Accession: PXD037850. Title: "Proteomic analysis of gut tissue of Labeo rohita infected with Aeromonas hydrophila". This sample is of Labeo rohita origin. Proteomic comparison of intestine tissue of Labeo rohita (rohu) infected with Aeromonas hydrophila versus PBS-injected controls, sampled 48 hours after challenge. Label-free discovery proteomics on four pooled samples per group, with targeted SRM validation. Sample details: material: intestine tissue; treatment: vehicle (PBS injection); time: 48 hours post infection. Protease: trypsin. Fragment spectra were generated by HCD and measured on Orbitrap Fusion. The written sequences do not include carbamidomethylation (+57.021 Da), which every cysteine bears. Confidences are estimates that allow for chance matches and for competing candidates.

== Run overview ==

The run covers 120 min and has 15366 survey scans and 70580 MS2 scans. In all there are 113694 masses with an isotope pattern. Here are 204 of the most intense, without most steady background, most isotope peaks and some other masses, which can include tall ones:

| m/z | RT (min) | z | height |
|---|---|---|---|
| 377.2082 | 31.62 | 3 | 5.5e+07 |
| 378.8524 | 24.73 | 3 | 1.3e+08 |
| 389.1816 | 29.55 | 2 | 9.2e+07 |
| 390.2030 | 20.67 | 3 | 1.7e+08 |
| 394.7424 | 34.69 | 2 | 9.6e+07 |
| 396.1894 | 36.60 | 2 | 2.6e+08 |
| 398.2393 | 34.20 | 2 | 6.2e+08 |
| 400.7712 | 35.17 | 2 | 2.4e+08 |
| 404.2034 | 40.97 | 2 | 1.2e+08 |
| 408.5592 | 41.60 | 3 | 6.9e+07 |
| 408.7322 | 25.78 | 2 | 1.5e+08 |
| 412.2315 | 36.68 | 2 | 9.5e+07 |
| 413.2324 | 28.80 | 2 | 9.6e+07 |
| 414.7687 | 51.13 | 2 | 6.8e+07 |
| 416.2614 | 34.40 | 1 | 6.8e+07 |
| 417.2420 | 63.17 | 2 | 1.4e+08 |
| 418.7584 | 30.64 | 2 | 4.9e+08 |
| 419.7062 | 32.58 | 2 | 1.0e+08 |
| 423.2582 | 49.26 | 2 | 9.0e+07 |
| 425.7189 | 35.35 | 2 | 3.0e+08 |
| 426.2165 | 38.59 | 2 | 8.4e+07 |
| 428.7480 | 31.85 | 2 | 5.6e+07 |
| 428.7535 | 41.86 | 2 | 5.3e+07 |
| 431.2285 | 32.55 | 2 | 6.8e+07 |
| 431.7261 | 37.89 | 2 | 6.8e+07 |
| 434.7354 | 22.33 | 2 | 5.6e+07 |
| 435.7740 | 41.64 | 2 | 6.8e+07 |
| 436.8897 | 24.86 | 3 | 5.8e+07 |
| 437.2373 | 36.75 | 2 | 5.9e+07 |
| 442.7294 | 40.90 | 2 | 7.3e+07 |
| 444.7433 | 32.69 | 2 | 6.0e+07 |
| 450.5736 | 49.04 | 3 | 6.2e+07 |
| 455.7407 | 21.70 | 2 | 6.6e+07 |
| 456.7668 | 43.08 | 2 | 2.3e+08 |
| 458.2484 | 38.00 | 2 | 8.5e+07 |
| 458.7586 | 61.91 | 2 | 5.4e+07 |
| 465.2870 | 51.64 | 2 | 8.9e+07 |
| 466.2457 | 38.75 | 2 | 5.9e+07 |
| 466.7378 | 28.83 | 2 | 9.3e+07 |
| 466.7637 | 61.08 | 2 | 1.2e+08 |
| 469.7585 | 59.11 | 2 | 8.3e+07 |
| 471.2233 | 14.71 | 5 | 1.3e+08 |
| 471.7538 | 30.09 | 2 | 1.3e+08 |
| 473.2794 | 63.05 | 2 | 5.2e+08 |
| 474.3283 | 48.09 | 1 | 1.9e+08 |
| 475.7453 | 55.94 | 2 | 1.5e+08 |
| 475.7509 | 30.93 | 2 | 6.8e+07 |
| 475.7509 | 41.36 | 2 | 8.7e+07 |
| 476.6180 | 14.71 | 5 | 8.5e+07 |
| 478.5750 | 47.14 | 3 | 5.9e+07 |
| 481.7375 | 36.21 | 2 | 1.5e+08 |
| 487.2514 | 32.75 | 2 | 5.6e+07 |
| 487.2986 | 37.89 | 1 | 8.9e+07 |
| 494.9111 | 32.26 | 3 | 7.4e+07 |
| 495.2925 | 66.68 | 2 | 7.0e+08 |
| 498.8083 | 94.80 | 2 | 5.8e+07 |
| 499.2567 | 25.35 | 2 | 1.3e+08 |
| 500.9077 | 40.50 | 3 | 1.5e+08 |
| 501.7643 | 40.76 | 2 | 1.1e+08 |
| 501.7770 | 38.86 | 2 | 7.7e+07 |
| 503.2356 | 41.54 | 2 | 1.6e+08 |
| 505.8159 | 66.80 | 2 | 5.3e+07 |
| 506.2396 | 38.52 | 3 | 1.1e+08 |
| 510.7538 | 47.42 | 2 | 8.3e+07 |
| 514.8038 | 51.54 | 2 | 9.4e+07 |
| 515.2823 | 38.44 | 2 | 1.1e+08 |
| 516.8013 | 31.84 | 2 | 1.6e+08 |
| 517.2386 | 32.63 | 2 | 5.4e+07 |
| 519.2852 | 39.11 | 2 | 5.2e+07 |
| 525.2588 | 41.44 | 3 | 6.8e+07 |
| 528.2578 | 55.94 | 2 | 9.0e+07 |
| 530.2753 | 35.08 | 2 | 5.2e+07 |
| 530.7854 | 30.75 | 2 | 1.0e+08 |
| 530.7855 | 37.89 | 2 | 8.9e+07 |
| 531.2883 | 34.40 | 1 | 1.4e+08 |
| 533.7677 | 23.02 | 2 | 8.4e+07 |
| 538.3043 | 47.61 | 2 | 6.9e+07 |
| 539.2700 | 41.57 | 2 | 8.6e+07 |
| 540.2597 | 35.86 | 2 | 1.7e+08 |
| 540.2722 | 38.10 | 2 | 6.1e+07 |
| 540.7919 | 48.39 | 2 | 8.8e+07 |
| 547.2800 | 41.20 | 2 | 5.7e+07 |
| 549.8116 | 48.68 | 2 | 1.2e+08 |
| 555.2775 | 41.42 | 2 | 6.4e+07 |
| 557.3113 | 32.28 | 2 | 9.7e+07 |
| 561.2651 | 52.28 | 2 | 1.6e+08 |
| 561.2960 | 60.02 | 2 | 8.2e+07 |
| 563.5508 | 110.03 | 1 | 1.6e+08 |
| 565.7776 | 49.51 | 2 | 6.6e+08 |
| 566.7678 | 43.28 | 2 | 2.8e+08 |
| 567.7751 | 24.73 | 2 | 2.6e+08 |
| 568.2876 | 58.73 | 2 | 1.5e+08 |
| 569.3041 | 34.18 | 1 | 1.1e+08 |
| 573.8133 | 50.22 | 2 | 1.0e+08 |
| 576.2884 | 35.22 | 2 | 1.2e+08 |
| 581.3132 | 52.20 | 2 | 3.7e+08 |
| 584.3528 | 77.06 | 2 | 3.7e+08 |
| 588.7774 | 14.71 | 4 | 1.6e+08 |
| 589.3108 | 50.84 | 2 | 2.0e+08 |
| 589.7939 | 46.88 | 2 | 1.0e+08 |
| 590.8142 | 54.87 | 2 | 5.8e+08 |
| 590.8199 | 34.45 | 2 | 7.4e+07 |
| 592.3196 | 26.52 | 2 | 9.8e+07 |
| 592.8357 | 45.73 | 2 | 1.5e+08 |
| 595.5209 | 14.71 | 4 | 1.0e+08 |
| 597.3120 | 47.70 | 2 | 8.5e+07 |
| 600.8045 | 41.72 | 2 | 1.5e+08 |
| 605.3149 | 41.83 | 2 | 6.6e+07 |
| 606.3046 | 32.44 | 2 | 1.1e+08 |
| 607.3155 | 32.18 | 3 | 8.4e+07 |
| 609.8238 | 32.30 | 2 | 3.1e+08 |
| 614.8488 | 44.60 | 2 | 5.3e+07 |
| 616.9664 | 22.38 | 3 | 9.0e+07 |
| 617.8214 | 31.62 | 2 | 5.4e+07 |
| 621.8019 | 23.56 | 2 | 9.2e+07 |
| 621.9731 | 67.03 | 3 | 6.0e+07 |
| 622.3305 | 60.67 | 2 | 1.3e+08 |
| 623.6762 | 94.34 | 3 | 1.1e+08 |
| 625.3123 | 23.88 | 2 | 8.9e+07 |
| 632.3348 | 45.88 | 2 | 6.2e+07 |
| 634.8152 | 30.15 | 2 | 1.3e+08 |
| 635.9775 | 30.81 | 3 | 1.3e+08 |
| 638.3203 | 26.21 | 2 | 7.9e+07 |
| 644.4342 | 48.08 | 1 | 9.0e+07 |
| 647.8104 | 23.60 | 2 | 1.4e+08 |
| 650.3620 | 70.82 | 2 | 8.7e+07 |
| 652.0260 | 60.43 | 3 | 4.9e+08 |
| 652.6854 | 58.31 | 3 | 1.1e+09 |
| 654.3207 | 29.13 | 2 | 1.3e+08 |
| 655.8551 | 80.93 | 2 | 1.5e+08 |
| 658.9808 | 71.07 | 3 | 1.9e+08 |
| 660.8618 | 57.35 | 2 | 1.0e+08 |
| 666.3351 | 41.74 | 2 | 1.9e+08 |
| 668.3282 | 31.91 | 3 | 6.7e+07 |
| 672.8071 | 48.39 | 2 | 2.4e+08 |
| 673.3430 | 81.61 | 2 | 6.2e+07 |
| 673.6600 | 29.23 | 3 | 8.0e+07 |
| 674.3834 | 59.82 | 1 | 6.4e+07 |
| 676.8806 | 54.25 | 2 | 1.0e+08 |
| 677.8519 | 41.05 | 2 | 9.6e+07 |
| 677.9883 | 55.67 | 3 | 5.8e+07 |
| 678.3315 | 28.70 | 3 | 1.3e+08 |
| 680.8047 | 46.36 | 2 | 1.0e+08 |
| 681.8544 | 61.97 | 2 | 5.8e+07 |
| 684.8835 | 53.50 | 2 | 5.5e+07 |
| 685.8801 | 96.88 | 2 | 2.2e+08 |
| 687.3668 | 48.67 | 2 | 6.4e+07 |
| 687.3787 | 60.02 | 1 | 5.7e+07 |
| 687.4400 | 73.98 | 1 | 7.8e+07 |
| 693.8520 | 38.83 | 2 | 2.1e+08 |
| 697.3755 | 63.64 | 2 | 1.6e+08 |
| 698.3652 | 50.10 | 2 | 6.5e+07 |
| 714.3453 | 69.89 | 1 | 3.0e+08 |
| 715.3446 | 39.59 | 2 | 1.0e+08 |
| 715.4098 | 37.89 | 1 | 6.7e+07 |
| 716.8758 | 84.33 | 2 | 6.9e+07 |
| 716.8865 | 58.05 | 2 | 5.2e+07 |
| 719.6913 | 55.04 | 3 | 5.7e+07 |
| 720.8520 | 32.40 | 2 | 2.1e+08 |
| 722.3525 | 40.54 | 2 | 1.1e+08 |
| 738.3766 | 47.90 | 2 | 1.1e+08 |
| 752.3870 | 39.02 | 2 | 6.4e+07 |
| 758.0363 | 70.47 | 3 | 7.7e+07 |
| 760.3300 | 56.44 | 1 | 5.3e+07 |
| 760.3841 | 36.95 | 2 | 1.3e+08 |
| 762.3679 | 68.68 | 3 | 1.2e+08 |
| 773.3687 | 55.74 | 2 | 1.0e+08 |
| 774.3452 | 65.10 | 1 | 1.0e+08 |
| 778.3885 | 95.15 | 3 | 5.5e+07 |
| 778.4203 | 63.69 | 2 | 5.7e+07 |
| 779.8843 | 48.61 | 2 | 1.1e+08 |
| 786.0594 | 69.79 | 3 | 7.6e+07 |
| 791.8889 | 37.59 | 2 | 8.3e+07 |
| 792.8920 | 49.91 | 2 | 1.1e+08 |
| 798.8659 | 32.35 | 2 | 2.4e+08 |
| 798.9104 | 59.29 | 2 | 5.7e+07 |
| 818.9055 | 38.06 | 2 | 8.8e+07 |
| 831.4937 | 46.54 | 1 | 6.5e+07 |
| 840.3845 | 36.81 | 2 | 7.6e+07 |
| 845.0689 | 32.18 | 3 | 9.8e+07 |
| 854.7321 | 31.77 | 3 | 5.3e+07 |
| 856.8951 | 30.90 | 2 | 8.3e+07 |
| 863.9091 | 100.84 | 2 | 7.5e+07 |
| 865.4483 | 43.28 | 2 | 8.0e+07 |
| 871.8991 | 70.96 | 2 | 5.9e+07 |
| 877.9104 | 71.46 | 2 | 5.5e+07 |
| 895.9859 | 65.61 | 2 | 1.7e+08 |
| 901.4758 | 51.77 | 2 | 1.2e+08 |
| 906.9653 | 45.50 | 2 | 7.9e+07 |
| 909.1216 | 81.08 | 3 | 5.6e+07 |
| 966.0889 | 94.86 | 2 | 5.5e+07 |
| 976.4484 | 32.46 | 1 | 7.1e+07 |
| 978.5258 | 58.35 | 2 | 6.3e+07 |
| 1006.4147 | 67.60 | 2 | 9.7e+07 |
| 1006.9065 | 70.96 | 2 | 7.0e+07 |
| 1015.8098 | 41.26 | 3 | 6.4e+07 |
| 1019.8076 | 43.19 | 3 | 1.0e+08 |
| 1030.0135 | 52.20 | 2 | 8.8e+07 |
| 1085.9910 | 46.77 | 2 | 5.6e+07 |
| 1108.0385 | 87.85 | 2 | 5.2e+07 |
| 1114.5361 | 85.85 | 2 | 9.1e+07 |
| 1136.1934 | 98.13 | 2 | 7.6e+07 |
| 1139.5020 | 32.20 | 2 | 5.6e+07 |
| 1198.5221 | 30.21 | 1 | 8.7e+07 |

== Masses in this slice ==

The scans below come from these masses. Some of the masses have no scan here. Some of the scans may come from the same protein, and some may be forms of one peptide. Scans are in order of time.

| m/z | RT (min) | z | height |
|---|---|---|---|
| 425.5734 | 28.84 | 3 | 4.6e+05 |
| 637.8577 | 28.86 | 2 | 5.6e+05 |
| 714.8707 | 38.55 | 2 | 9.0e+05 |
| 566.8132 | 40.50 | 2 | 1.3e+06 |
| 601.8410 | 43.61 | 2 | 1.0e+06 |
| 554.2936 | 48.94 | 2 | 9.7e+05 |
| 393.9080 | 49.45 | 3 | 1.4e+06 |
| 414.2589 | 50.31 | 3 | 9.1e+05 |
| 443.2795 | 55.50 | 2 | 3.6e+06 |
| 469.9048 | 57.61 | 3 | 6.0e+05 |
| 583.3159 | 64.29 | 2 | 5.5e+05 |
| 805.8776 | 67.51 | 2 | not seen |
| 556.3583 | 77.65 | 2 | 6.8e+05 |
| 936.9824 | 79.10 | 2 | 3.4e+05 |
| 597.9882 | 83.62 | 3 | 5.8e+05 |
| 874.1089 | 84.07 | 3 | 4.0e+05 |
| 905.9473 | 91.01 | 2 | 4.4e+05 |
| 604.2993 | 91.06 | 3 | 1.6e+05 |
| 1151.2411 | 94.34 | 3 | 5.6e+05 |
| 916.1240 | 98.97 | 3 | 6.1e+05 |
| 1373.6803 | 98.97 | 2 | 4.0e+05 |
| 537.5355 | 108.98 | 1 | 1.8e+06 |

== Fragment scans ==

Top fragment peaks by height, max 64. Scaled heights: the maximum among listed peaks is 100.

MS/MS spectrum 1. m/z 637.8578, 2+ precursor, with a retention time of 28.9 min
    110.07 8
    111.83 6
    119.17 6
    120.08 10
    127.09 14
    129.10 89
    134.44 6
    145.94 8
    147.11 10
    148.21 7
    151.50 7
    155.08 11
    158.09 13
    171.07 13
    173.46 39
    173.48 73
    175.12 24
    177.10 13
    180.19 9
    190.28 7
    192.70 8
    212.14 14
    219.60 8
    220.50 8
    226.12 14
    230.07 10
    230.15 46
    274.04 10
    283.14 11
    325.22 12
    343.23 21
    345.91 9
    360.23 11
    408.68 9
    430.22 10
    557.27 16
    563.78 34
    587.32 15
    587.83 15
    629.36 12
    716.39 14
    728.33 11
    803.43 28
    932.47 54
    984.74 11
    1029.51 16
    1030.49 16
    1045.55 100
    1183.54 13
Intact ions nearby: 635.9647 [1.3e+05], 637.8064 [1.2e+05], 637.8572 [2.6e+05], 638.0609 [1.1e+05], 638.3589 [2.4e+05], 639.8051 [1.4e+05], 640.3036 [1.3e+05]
Annotated peaks: y1 +R (175.12); y7 (803.43); y8 +E (932.47); y9 +L (1045.55); y10++ +K (587.32); b2 +TK (230.15); b3 +L (343.23); y1-NH3 (158.09); b2-H2O (212.14); b3-H2O (325.22); y10++ iso1 (587.83)
Candidate: TKLESSNQVLR [0.99]
From: Ras GTPase-activating IQGAP1 (ROHU_004109, A0A498NQN9)

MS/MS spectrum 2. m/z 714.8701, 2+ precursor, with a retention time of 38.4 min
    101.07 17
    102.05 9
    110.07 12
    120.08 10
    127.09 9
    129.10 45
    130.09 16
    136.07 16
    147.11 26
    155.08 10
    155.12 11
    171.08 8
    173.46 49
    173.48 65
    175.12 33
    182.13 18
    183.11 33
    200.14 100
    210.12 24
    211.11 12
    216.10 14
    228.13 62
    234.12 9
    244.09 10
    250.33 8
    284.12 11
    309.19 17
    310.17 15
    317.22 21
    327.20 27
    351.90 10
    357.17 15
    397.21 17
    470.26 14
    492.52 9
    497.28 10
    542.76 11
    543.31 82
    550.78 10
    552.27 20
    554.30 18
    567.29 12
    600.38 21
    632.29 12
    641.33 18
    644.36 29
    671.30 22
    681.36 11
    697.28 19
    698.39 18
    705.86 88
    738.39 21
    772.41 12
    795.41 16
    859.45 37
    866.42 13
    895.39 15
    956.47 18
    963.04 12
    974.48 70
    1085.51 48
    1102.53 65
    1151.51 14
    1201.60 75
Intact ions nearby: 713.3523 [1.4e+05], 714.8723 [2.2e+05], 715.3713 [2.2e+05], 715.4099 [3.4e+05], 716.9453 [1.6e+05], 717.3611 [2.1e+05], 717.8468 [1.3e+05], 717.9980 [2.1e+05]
Annotated peaks: y1 +K (147.11); y3 +GL (317.22); y5 +PE (543.31); y6 +T (644.36); y7 +Q (772.41); y8 +S (859.45); y9 +D (974.48); y10 +Q (1102.53); y11 +V (1201.60); b2 +QV (228.13); b3 +V (327.20); y1-H2O (129.10); y1-NH3 (130.09); y9-H2O (956.47); y10-NH3 (1085.51); b2-H2O (210.12); b2-NH3 (211.11); b3-H2O (309.19); b3-NH3 (310.17); b5-H2O (552.27); b11-H2O (1151.51); a1 (101.07); a2 (200.14); p-H2O++ (705.86); int(SQ) (216.10); int(QD) (244.09); int(PEG) (284.12); int(PEGL) (397.21); imm(E) (102.05)
Candidate: QVVQDSQTPEGLK [0.99]
From: Ras GTPase-activating IQGAP1 (ROHU_004109, A0A498NQN9)

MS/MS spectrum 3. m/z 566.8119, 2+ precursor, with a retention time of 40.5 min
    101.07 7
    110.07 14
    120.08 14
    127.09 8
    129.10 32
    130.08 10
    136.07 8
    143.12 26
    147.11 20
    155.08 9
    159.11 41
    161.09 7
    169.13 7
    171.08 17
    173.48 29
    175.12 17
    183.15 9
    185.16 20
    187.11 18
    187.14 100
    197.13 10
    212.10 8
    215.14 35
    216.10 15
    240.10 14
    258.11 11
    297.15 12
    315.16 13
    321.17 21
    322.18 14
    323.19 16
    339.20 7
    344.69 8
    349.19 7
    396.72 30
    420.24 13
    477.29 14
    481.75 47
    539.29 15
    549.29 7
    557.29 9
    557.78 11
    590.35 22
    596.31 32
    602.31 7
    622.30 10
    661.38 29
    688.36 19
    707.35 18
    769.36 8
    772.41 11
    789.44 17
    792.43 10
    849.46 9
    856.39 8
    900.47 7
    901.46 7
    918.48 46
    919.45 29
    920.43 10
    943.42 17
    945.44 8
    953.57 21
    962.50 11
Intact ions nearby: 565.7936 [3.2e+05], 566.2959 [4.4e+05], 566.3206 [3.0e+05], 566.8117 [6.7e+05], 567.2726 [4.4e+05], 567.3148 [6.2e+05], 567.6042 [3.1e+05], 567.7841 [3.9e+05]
Annotated peaks: y1 +K (147.11); y3 +SS (321.17); y4 +V (420.24); y6 +GL (590.35); y7 +A (661.38); y8 +Q (789.44); y9 +E (918.48); b2 +TL (215.14); y1-H2O (129.10); y1-NH3 (130.08); y8-NH3 (772.41); y9-H2O (900.47); y9-NH3 (901.46); b2-H2O (197.13); a2 (187.14); imm(Q) (101.07)
Candidate: TLEQAGLVSSK [0.99]
From: Ras GTPase-activating IQGAP1 (ROHU_004109, A0A498NQN9)

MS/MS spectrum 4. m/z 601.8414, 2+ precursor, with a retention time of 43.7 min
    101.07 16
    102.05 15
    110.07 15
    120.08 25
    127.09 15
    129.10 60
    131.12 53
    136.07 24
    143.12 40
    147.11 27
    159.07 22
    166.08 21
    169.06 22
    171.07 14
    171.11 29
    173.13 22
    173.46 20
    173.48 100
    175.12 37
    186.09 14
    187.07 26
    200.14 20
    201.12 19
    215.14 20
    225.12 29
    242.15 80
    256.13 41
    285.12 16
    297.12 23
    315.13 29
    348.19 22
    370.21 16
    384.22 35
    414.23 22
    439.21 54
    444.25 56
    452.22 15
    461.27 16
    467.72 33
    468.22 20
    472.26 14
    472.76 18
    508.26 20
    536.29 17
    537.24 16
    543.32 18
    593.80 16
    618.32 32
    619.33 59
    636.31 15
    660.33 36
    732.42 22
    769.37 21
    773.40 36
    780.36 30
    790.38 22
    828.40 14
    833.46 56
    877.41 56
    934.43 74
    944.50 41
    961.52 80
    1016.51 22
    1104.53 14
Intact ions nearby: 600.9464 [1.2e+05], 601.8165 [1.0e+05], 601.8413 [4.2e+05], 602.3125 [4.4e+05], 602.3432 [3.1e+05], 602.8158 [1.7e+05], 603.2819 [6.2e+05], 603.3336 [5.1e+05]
Annotated peaks: y1 +K (147.11); y3 +NS (348.19); y4 +L (461.27); y6 +SA (619.33); y7 +L (732.42); y8 +T (833.46); y9 +Q (961.52); b2 +LQ (242.15); b3 +Q (370.21); y1-H2O (129.10); y9-NH3 (944.50); y9-H2O++ (472.26); y9-NH3++ (472.76); y10-H2O++ (536.29); b2-NH3 (225.12); imm(Q) (101.07)
Candidate: LQQTLSALNSK [0.99]
From: Ras GTPase-activating IQGAP1 (ROHU_004109, A0A498NQN9)

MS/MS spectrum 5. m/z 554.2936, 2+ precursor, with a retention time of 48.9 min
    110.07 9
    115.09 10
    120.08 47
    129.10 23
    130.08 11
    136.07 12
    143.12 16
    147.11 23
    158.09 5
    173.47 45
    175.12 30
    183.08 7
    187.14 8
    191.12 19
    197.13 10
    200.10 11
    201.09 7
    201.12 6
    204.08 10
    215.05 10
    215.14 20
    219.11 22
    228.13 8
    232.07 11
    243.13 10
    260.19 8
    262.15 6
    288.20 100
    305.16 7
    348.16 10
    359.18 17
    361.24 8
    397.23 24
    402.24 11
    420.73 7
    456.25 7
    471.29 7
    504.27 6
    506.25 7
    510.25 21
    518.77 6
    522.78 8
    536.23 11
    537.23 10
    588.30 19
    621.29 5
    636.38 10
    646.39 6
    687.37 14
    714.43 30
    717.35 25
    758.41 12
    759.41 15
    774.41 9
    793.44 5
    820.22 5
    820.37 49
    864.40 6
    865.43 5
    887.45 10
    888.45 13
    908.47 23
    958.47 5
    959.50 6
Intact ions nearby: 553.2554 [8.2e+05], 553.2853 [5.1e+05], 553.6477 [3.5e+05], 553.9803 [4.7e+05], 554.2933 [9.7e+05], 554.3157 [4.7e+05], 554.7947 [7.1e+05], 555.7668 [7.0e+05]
Annotated peaks: y1 +R (175.12); y3 +IN (402.24); y5 +AD (588.30); y6 +V (687.37); y7 +A (758.41); y8 +E (887.45); b2 +FA (219.11); b3 +E (348.16); y1-NH3 (158.09); a2 (191.12); imm(F) (120.08); y7 iso1 (759.41); y8 iso1 (888.45)
Candidate: FAEAVADINR as its M+2 isotope [0.90]
From: Ras GTPase-activating IQGAP1 (ROHU_004109, A0A498NQN9)

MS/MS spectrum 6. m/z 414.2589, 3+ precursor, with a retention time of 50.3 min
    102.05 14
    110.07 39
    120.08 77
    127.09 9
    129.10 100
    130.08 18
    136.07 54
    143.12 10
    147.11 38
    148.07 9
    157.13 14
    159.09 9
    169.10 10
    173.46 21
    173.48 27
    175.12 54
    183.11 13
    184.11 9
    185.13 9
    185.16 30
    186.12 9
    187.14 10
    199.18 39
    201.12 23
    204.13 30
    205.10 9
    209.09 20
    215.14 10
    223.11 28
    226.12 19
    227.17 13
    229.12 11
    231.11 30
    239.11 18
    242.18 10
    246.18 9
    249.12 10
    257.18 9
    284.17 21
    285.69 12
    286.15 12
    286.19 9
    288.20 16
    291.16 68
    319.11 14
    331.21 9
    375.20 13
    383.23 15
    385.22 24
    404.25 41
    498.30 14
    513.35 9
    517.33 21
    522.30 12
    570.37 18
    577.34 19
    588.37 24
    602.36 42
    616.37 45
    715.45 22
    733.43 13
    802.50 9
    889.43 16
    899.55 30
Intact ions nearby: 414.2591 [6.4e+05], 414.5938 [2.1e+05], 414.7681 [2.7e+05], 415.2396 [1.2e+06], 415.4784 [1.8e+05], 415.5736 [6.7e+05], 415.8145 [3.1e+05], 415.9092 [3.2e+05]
Annotated peaks: y1 +K (147.11); y3++ +LL (187.14); y5 +QD (616.37); y6 +V (715.45); y8 +AL (899.55); y1-H2O (129.10); y1-NH3 (130.08); y2-H2O (242.18); a2 (186.12)
Candidate: NVKALVQDLLK [0.65]
From: Transcription initiation factor TFIID subunit 4-like protein (ROHU_036667, A0A498MPW3), if the peptide is right

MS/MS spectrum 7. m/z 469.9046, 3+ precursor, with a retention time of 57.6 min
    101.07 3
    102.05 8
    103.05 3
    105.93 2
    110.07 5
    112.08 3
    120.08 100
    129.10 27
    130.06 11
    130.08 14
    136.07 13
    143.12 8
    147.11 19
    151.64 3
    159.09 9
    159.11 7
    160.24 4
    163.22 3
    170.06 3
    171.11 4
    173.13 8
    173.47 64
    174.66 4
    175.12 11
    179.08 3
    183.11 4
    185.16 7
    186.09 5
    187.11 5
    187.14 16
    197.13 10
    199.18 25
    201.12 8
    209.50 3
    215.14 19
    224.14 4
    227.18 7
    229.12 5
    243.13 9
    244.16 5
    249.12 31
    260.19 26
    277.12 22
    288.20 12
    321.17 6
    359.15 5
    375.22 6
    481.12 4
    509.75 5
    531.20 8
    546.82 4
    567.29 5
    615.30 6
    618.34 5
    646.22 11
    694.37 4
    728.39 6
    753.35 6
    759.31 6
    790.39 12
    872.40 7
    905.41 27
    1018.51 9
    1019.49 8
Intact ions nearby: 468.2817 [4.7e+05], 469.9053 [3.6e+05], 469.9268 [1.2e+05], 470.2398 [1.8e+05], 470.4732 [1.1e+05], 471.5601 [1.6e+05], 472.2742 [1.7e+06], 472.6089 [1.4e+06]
Annotated peaks: y1 +K (147.11); y2 +I (260.19); y3 +D (375.22); y5 +DK (618.34); y7 +GD (790.39); y8 +D (905.41); b2 +FE (277.12); y1-H2O (129.10); y1-NH3 (130.08); a2 (249.12); int(DDK) (359.15); imm(E) (102.05); imm(F) (120.08)
Candidate: FELLDGDDKDIK [0.99]
From: Ras GTPase-activating IQGAP1 (ROHU_004109, A0A498NQN9)

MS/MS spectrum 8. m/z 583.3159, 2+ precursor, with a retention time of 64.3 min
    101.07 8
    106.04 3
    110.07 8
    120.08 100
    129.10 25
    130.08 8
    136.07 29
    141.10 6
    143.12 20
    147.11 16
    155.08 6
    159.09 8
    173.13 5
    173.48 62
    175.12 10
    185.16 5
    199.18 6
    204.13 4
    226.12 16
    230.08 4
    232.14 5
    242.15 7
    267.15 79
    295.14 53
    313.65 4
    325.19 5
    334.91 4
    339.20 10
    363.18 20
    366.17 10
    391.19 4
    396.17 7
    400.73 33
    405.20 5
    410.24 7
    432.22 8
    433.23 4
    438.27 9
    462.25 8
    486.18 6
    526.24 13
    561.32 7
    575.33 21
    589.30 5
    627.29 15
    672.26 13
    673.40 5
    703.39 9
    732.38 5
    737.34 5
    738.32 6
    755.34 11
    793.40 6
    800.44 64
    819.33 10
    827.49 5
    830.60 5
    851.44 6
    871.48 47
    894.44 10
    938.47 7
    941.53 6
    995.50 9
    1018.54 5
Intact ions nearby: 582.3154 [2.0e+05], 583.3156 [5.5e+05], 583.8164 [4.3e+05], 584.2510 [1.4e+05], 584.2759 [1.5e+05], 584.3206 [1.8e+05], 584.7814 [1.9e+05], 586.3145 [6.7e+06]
Annotated peaks: y1 +K (147.11); y3 +SE (363.18); y4 +V (462.25); y5 +L (575.33); y6 +Q (703.39); y7 +P (800.44); y7++ (400.73); y8 +A (871.48); b2 +FF (295.14); b3 +A (366.17); y1-H2O (129.10); y1-NH3 (130.08); a2 (267.15); int(PQ) (226.12); int(QL) (242.15); int(PQL) (339.20); int(APQL) (410.24); imm(Q) (101.07); imm(F) (120.08)
Candidate: FFAPQLVSEK [0.99]
From: Ras GTPase-activating IQGAP1 (ROHU_004109, A0A498NQN9)

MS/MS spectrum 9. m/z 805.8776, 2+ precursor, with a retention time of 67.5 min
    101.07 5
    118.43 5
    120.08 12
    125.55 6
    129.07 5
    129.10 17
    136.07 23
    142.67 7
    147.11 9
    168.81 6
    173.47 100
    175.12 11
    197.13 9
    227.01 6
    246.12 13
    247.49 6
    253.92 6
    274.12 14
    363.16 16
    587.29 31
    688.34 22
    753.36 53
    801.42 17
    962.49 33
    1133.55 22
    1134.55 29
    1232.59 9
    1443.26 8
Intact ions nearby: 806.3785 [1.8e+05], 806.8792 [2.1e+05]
Annotated peaks: no assignments
Candidate: unknown

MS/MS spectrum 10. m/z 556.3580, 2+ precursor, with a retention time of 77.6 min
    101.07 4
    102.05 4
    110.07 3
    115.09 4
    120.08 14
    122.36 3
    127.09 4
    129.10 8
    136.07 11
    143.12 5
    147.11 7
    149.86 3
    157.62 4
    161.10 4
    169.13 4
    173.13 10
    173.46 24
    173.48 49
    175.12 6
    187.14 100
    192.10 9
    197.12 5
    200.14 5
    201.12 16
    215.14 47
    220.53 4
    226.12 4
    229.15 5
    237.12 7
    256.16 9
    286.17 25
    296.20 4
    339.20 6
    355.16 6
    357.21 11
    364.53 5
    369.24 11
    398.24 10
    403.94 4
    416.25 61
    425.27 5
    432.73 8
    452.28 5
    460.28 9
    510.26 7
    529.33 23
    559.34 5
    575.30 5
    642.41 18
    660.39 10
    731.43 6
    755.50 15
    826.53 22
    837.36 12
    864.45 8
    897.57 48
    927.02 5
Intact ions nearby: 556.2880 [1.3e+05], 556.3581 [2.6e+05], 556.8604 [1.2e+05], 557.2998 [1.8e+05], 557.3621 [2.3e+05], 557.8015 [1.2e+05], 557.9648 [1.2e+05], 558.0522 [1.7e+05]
Annotated peaks: y1 +K (147.11); y4 +PTA (416.25); y5 +L (529.33); y6 +L (642.41); y7 +L (755.50); y8 +A (826.53); y9 +A (897.57); b2 +TL (215.14); b3 +A (286.17); b4 +A (357.21); y1-H2O (129.10); y2-H2O (200.14); y2-NH3 (201.12); y4-H2O (398.24); y5-H2O++ (256.16); y7-H2O++ (369.24); b2-H2O (197.12); b4-H2O (339.20); b5-H2O (452.28); a2 (187.14); int(LLPT) (425.27)
Candidate: TLAALLLPTAK [0.99]
From: Ras GTPase-activating IQGAP1 (ROHU_004109, A0A498NQN9)

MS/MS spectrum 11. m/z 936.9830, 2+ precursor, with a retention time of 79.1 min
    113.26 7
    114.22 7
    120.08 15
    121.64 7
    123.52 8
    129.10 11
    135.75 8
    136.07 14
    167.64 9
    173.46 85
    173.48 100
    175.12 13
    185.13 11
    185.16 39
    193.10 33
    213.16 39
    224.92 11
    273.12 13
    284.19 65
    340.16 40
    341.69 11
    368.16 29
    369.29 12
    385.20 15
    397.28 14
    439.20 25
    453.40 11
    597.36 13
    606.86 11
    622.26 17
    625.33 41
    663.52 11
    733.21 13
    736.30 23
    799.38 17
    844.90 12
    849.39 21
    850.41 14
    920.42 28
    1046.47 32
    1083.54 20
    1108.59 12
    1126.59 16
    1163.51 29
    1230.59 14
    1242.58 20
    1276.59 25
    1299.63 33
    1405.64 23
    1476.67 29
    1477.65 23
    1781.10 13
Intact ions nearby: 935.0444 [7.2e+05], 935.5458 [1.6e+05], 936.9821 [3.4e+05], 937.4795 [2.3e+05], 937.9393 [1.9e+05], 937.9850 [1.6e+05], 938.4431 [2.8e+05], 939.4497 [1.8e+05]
Annotated peaks: y6 (622.26); y7 +N (736.30); y8 +L (849.39); y9 +A (920.42); y11 +NE (1163.51); y12 +I (1276.59); y13 +E (1405.64); y14 +A (1476.67); b2 +VI (213.16); b3 +A (284.19); b4 +I (397.28); b6 +AE (597.36); y1-H2O (129.10); a2 (185.16); a4 (369.29); int(AIAE) (385.20)
Candidate: VIAIAEINEALNSGDSEK [0.99]
From: Ras GTPase-activating IQGAP1 (ROHU_004109, A0A498NQN9)

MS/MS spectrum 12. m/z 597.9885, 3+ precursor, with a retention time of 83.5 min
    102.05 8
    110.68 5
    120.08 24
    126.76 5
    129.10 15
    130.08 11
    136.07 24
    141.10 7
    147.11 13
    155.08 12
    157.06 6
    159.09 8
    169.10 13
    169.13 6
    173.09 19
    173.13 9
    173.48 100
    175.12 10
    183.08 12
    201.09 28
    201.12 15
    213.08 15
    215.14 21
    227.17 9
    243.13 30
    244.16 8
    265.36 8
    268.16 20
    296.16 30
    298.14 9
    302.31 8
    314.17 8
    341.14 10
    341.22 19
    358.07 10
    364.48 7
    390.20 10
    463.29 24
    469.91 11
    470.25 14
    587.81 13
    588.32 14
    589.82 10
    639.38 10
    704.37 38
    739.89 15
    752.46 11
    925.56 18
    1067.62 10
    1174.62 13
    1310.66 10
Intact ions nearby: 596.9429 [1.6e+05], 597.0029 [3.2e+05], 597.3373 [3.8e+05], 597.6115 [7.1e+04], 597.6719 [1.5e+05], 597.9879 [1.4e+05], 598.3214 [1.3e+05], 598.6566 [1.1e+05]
Annotated peaks: y1 +K (147.11); y5 (639.38); y6 +L (752.46); y9 +SDL (1067.62); y12++ +PDQ (704.37); y13++ +A (739.89); b2 +EA (201.09); b3 +I (314.17); y1-H2O (129.10); y1-NH3 (130.08); y10-NH3++ (589.82); b2-H2O (183.08); b3-H2O (296.16); a1 (102.05); a2 (173.09); int(PDQ) (341.14)
Candidate: EAIAPDQSDLLHELLK [0.90]
From: Ras GTPase-activating IQGAP1 (ROHU_004109, A0A498NQN9)

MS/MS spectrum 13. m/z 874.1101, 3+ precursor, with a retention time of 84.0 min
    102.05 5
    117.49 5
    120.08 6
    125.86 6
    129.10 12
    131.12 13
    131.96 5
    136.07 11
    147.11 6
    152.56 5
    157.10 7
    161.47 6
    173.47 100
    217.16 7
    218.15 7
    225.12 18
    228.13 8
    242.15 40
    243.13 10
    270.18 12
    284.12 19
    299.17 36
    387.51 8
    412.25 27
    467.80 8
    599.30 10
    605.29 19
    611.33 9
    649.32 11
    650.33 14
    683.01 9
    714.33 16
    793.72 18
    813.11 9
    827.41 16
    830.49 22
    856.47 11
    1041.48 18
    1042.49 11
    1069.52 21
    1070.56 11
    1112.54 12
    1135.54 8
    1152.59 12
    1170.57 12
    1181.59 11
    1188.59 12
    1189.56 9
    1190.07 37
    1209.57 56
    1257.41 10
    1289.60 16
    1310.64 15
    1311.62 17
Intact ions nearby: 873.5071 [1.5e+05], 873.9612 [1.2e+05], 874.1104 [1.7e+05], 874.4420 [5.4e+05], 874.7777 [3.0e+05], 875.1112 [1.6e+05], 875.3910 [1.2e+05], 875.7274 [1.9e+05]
Annotated peaks: y1 +K (147.11); y2 +A (218.15); y10 (1041.48); y11 +A (1112.54); y12 +P (1209.57); y12++ (605.29); y13 +T (1310.64); y23++ (1190.07); y23+++ (793.72); b2 +IQ (242.15); y1-H2O (129.10); y23-NH3++ (1181.59); b2-NH3 (225.12); int(PGE) (284.12); int(PGETLT) (599.30); imm(E) (102.05)
Candidate: IQPGETLTDILETPASAAQEAEHAK [0.90]
From: Ras GTPase-activating IQGAP1 (ROHU_004109, A0A498NQN9)

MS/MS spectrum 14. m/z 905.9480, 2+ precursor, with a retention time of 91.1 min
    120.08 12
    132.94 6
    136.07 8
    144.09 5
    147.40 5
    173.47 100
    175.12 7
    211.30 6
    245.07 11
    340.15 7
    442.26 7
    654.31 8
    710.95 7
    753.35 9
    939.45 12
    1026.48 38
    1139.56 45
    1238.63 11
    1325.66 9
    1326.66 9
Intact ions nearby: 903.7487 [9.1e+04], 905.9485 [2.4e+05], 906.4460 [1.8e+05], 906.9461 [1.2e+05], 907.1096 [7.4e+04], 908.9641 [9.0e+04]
Annotated peaks: y1 +R (175.12); y6 (753.35); y8 +SV (939.45); y9 +S (1026.48); y10 +L (1139.56); y11 +V (1238.63); y12 +S (1325.66); b2 +ED (245.07); b3-H2O (340.15); b6-H2O (654.31); imm(Y) (136.07); y12 iso1 (1326.66)
Candidate: EDIQSVLSSVTAEYNR [0.99]
From: Ras GTPase-activating IQGAP1 (ROHU_004109, A0A498NQN9)

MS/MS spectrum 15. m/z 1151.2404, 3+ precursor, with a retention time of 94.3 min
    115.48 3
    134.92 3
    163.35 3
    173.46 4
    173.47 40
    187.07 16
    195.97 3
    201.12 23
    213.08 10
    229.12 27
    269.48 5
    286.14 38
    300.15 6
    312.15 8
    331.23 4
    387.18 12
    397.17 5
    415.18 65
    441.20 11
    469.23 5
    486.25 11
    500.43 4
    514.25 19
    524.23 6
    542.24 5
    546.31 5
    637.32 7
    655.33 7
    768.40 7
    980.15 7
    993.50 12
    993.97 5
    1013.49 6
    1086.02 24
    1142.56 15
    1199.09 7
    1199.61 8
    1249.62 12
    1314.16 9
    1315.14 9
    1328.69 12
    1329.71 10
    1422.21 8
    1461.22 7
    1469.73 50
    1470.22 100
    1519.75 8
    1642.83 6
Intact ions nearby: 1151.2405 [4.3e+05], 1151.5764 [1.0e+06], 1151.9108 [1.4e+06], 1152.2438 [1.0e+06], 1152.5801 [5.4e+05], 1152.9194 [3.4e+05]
Annotated peaks: y3 +LAK (331.23); y5 +SQ (546.31); y12 (1328.69); y15 +ANE (1642.83); y21++ (1086.02); y22++ +L (1142.56); y23++ +L (1199.09); y24++ +T (1249.62); y25++ +E (1314.16); y28++ +PDV (1469.73); b2 +DL (229.12); b3 +G (286.14); b4 +E (415.18); b5 +V (514.25); y9-H2O++ (486.25); y28-NH3++ (1461.22); b4-H2O (397.17); a2 (201.12); a4 (387.18); int(GE) (187.07); int(PD) (213.08); int(LGE) (300.15); int(VPD) (312.15); int(EVPD) (441.20); int(PDVET) (542.24); int(PDVETL) (655.33); y28++ iso1 (1470.22)
Candidate: DLGEVPDVETLLGEGAVDANEPNKENSLSQLAK [0.90]
From: Ras GTPase-activating IQGAP1 (ROHU_004109, A0A498NQN9)

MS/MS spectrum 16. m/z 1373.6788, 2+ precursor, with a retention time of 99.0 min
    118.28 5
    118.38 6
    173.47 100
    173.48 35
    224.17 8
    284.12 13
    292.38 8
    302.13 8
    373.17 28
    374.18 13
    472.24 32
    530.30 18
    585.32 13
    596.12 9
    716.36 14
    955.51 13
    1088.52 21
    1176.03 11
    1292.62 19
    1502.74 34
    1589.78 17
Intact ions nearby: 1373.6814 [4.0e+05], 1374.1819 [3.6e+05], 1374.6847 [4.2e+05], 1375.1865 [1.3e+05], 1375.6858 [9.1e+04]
Annotated peaks: y4 (530.30); y6 +AD (716.36); y10 (1088.52); y12 +GF (1292.62); y14 +PL (1502.74); y15 +S (1589.78); b3 +DSV (302.13); b4 +A (373.17); b5 +V (472.24); b6 +I (585.32); b9 +EQL (955.51); b3-H2O (284.12)
Candidate: DSVAVIEQLSDSPLGFSGLDADNLQR [0.90]
From: Ras GTPase-activating IQGAP1 (ROHU_004109, A0A498NQN9)

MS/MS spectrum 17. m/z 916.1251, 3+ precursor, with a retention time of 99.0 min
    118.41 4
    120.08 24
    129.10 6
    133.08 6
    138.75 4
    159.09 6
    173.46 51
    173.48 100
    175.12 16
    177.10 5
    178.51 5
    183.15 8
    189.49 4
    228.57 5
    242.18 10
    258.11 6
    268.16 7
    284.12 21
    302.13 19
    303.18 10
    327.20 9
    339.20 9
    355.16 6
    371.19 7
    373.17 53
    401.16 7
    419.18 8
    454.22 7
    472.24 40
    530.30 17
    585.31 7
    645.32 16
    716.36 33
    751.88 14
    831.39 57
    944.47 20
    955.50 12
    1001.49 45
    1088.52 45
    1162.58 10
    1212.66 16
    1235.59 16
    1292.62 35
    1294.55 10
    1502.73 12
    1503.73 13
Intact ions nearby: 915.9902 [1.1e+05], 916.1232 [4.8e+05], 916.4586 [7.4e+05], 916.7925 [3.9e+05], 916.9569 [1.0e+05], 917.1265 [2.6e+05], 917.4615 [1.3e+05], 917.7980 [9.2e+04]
Same neutral mass as scan 16, at another charge and at about the same time. Recurring here: that scan's b4, b5, b9, y4, y6, y10, y12 and y14.
Annotated peaks: y1 +R (175.12); y2 +Q (303.18); y4 +NL (530.30); y5 +D (645.32); y6 +A (716.36); y7 +D (831.39); y8 +L (944.47); y9 +G (1001.49); y10 +S (1088.52); y11 +F (1235.59); y12 +G (1292.62); y14 +PL (1502.73); y14++ (751.88); b3 +DSV (302.13); b4 +A (373.17); b5 +V (472.24); b9 (955.50); b3-H2O (284.12); b4-H2O (355.16); b5-H2O (454.22); int(EQ) (258.11); int(PLG) (268.16); int(IEQ) (371.19); imm(F) (120.08); y14 iso1 (1503.73)
Candidate: DSVAVIEQLSDSPLGFSGLDADNLQR [0.99]
From: Ras GTPase-activating IQGAP1 (ROHU_004109, A0A498NQN9)

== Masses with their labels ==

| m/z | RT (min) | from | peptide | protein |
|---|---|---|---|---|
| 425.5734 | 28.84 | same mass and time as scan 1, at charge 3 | TKLESSNQVLR | Ras GTPase-activating IQGAP1 (A0A498NQN9) |
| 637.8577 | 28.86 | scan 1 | TKLESSNQVLR | Ras GTPase-activating IQGAP1 (A0A498NQN9) |
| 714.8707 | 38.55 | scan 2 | QVVQDSQTPEGLK | Ras GTPase-activating IQGAP1 (A0A498NQN9) |
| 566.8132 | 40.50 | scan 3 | TLEQAGLVSSK | Ras GTPase-activating IQGAP1 (A0A498NQN9) |
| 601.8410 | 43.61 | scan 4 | LQQTLSALNSK | Ras GTPase-activating IQGAP1 (A0A498NQN9) |
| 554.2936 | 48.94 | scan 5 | FAEAVADINR as its M+2 isotope | Ras GTPase-activating IQGAP1 (A0A498NQN9) |
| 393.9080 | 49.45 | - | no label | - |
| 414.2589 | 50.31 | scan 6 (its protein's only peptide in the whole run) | NVKALVQDLLK (uncertain) | Transcription initiation factor TFIID subunit 4-like protein (A0A498MPW3), if the peptide is right (rests on one peptide) |
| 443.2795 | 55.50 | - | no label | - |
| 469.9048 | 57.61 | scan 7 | FELLDGDDKDIK | Ras GTPase-activating IQGAP1 (A0A498NQN9) |
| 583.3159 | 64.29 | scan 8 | FFAPQLVSEK | Ras GTPase-activating IQGAP1 (A0A498NQN9) |
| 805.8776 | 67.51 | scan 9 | no label | - |
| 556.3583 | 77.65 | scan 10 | TLAALLLPTAK | Ras GTPase-activating IQGAP1 (A0A498NQN9) |
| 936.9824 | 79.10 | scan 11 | VIAIAEINEALNSGDSEK | Ras GTPase-activating IQGAP1 (A0A498NQN9) |
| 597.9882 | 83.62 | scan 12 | EAIAPDQSDLLHELLK | Ras GTPase-activating IQGAP1 (A0A498NQN9) |
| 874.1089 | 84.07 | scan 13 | IQPGETLTDILETPASAAQEAEHAK | Ras GTPase-activating IQGAP1 (A0A498NQN9) |
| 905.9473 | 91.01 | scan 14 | EDIQSVLSSVTAEYNR | Ras GTPase-activating IQGAP1 (A0A498NQN9) |
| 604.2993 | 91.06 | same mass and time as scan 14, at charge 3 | EDIQSVLSSVTAEYNR | Ras GTPase-activating IQGAP1 (A0A498NQN9) |
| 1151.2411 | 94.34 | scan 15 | DLGEVPDVETLLGEGAVDANEPNKENSLSQLAK | Ras GTPase-activating IQGAP1 (A0A498NQN9) |
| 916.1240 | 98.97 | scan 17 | DSVAVIEQLSDSPLGFSGLDADNLQR | Ras GTPase-activating IQGAP1 (A0A498NQN9) |
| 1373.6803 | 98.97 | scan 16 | DSVAVIEQLSDSPLGFSGLDADNLQR | Ras GTPase-activating IQGAP1 (A0A498NQN9) |
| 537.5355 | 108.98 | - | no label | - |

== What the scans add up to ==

- Scans 1, 2, 3, 4, 5, 7, 8, 10, 11, 12, 13, 14, 15, 16 and 17: 14 peptides of Ras GTPase-activating IQGAP1 (ROHU_004109, A0A498NQN9). These scans cover residues 81-90, 457-482, 525-553, 609-618, 709-724, 1114-1124, 1299-1347, 1358-1369, 1385-1409, 1414-1426, 1452-1462 and 1493-1503 of its 1649 residues.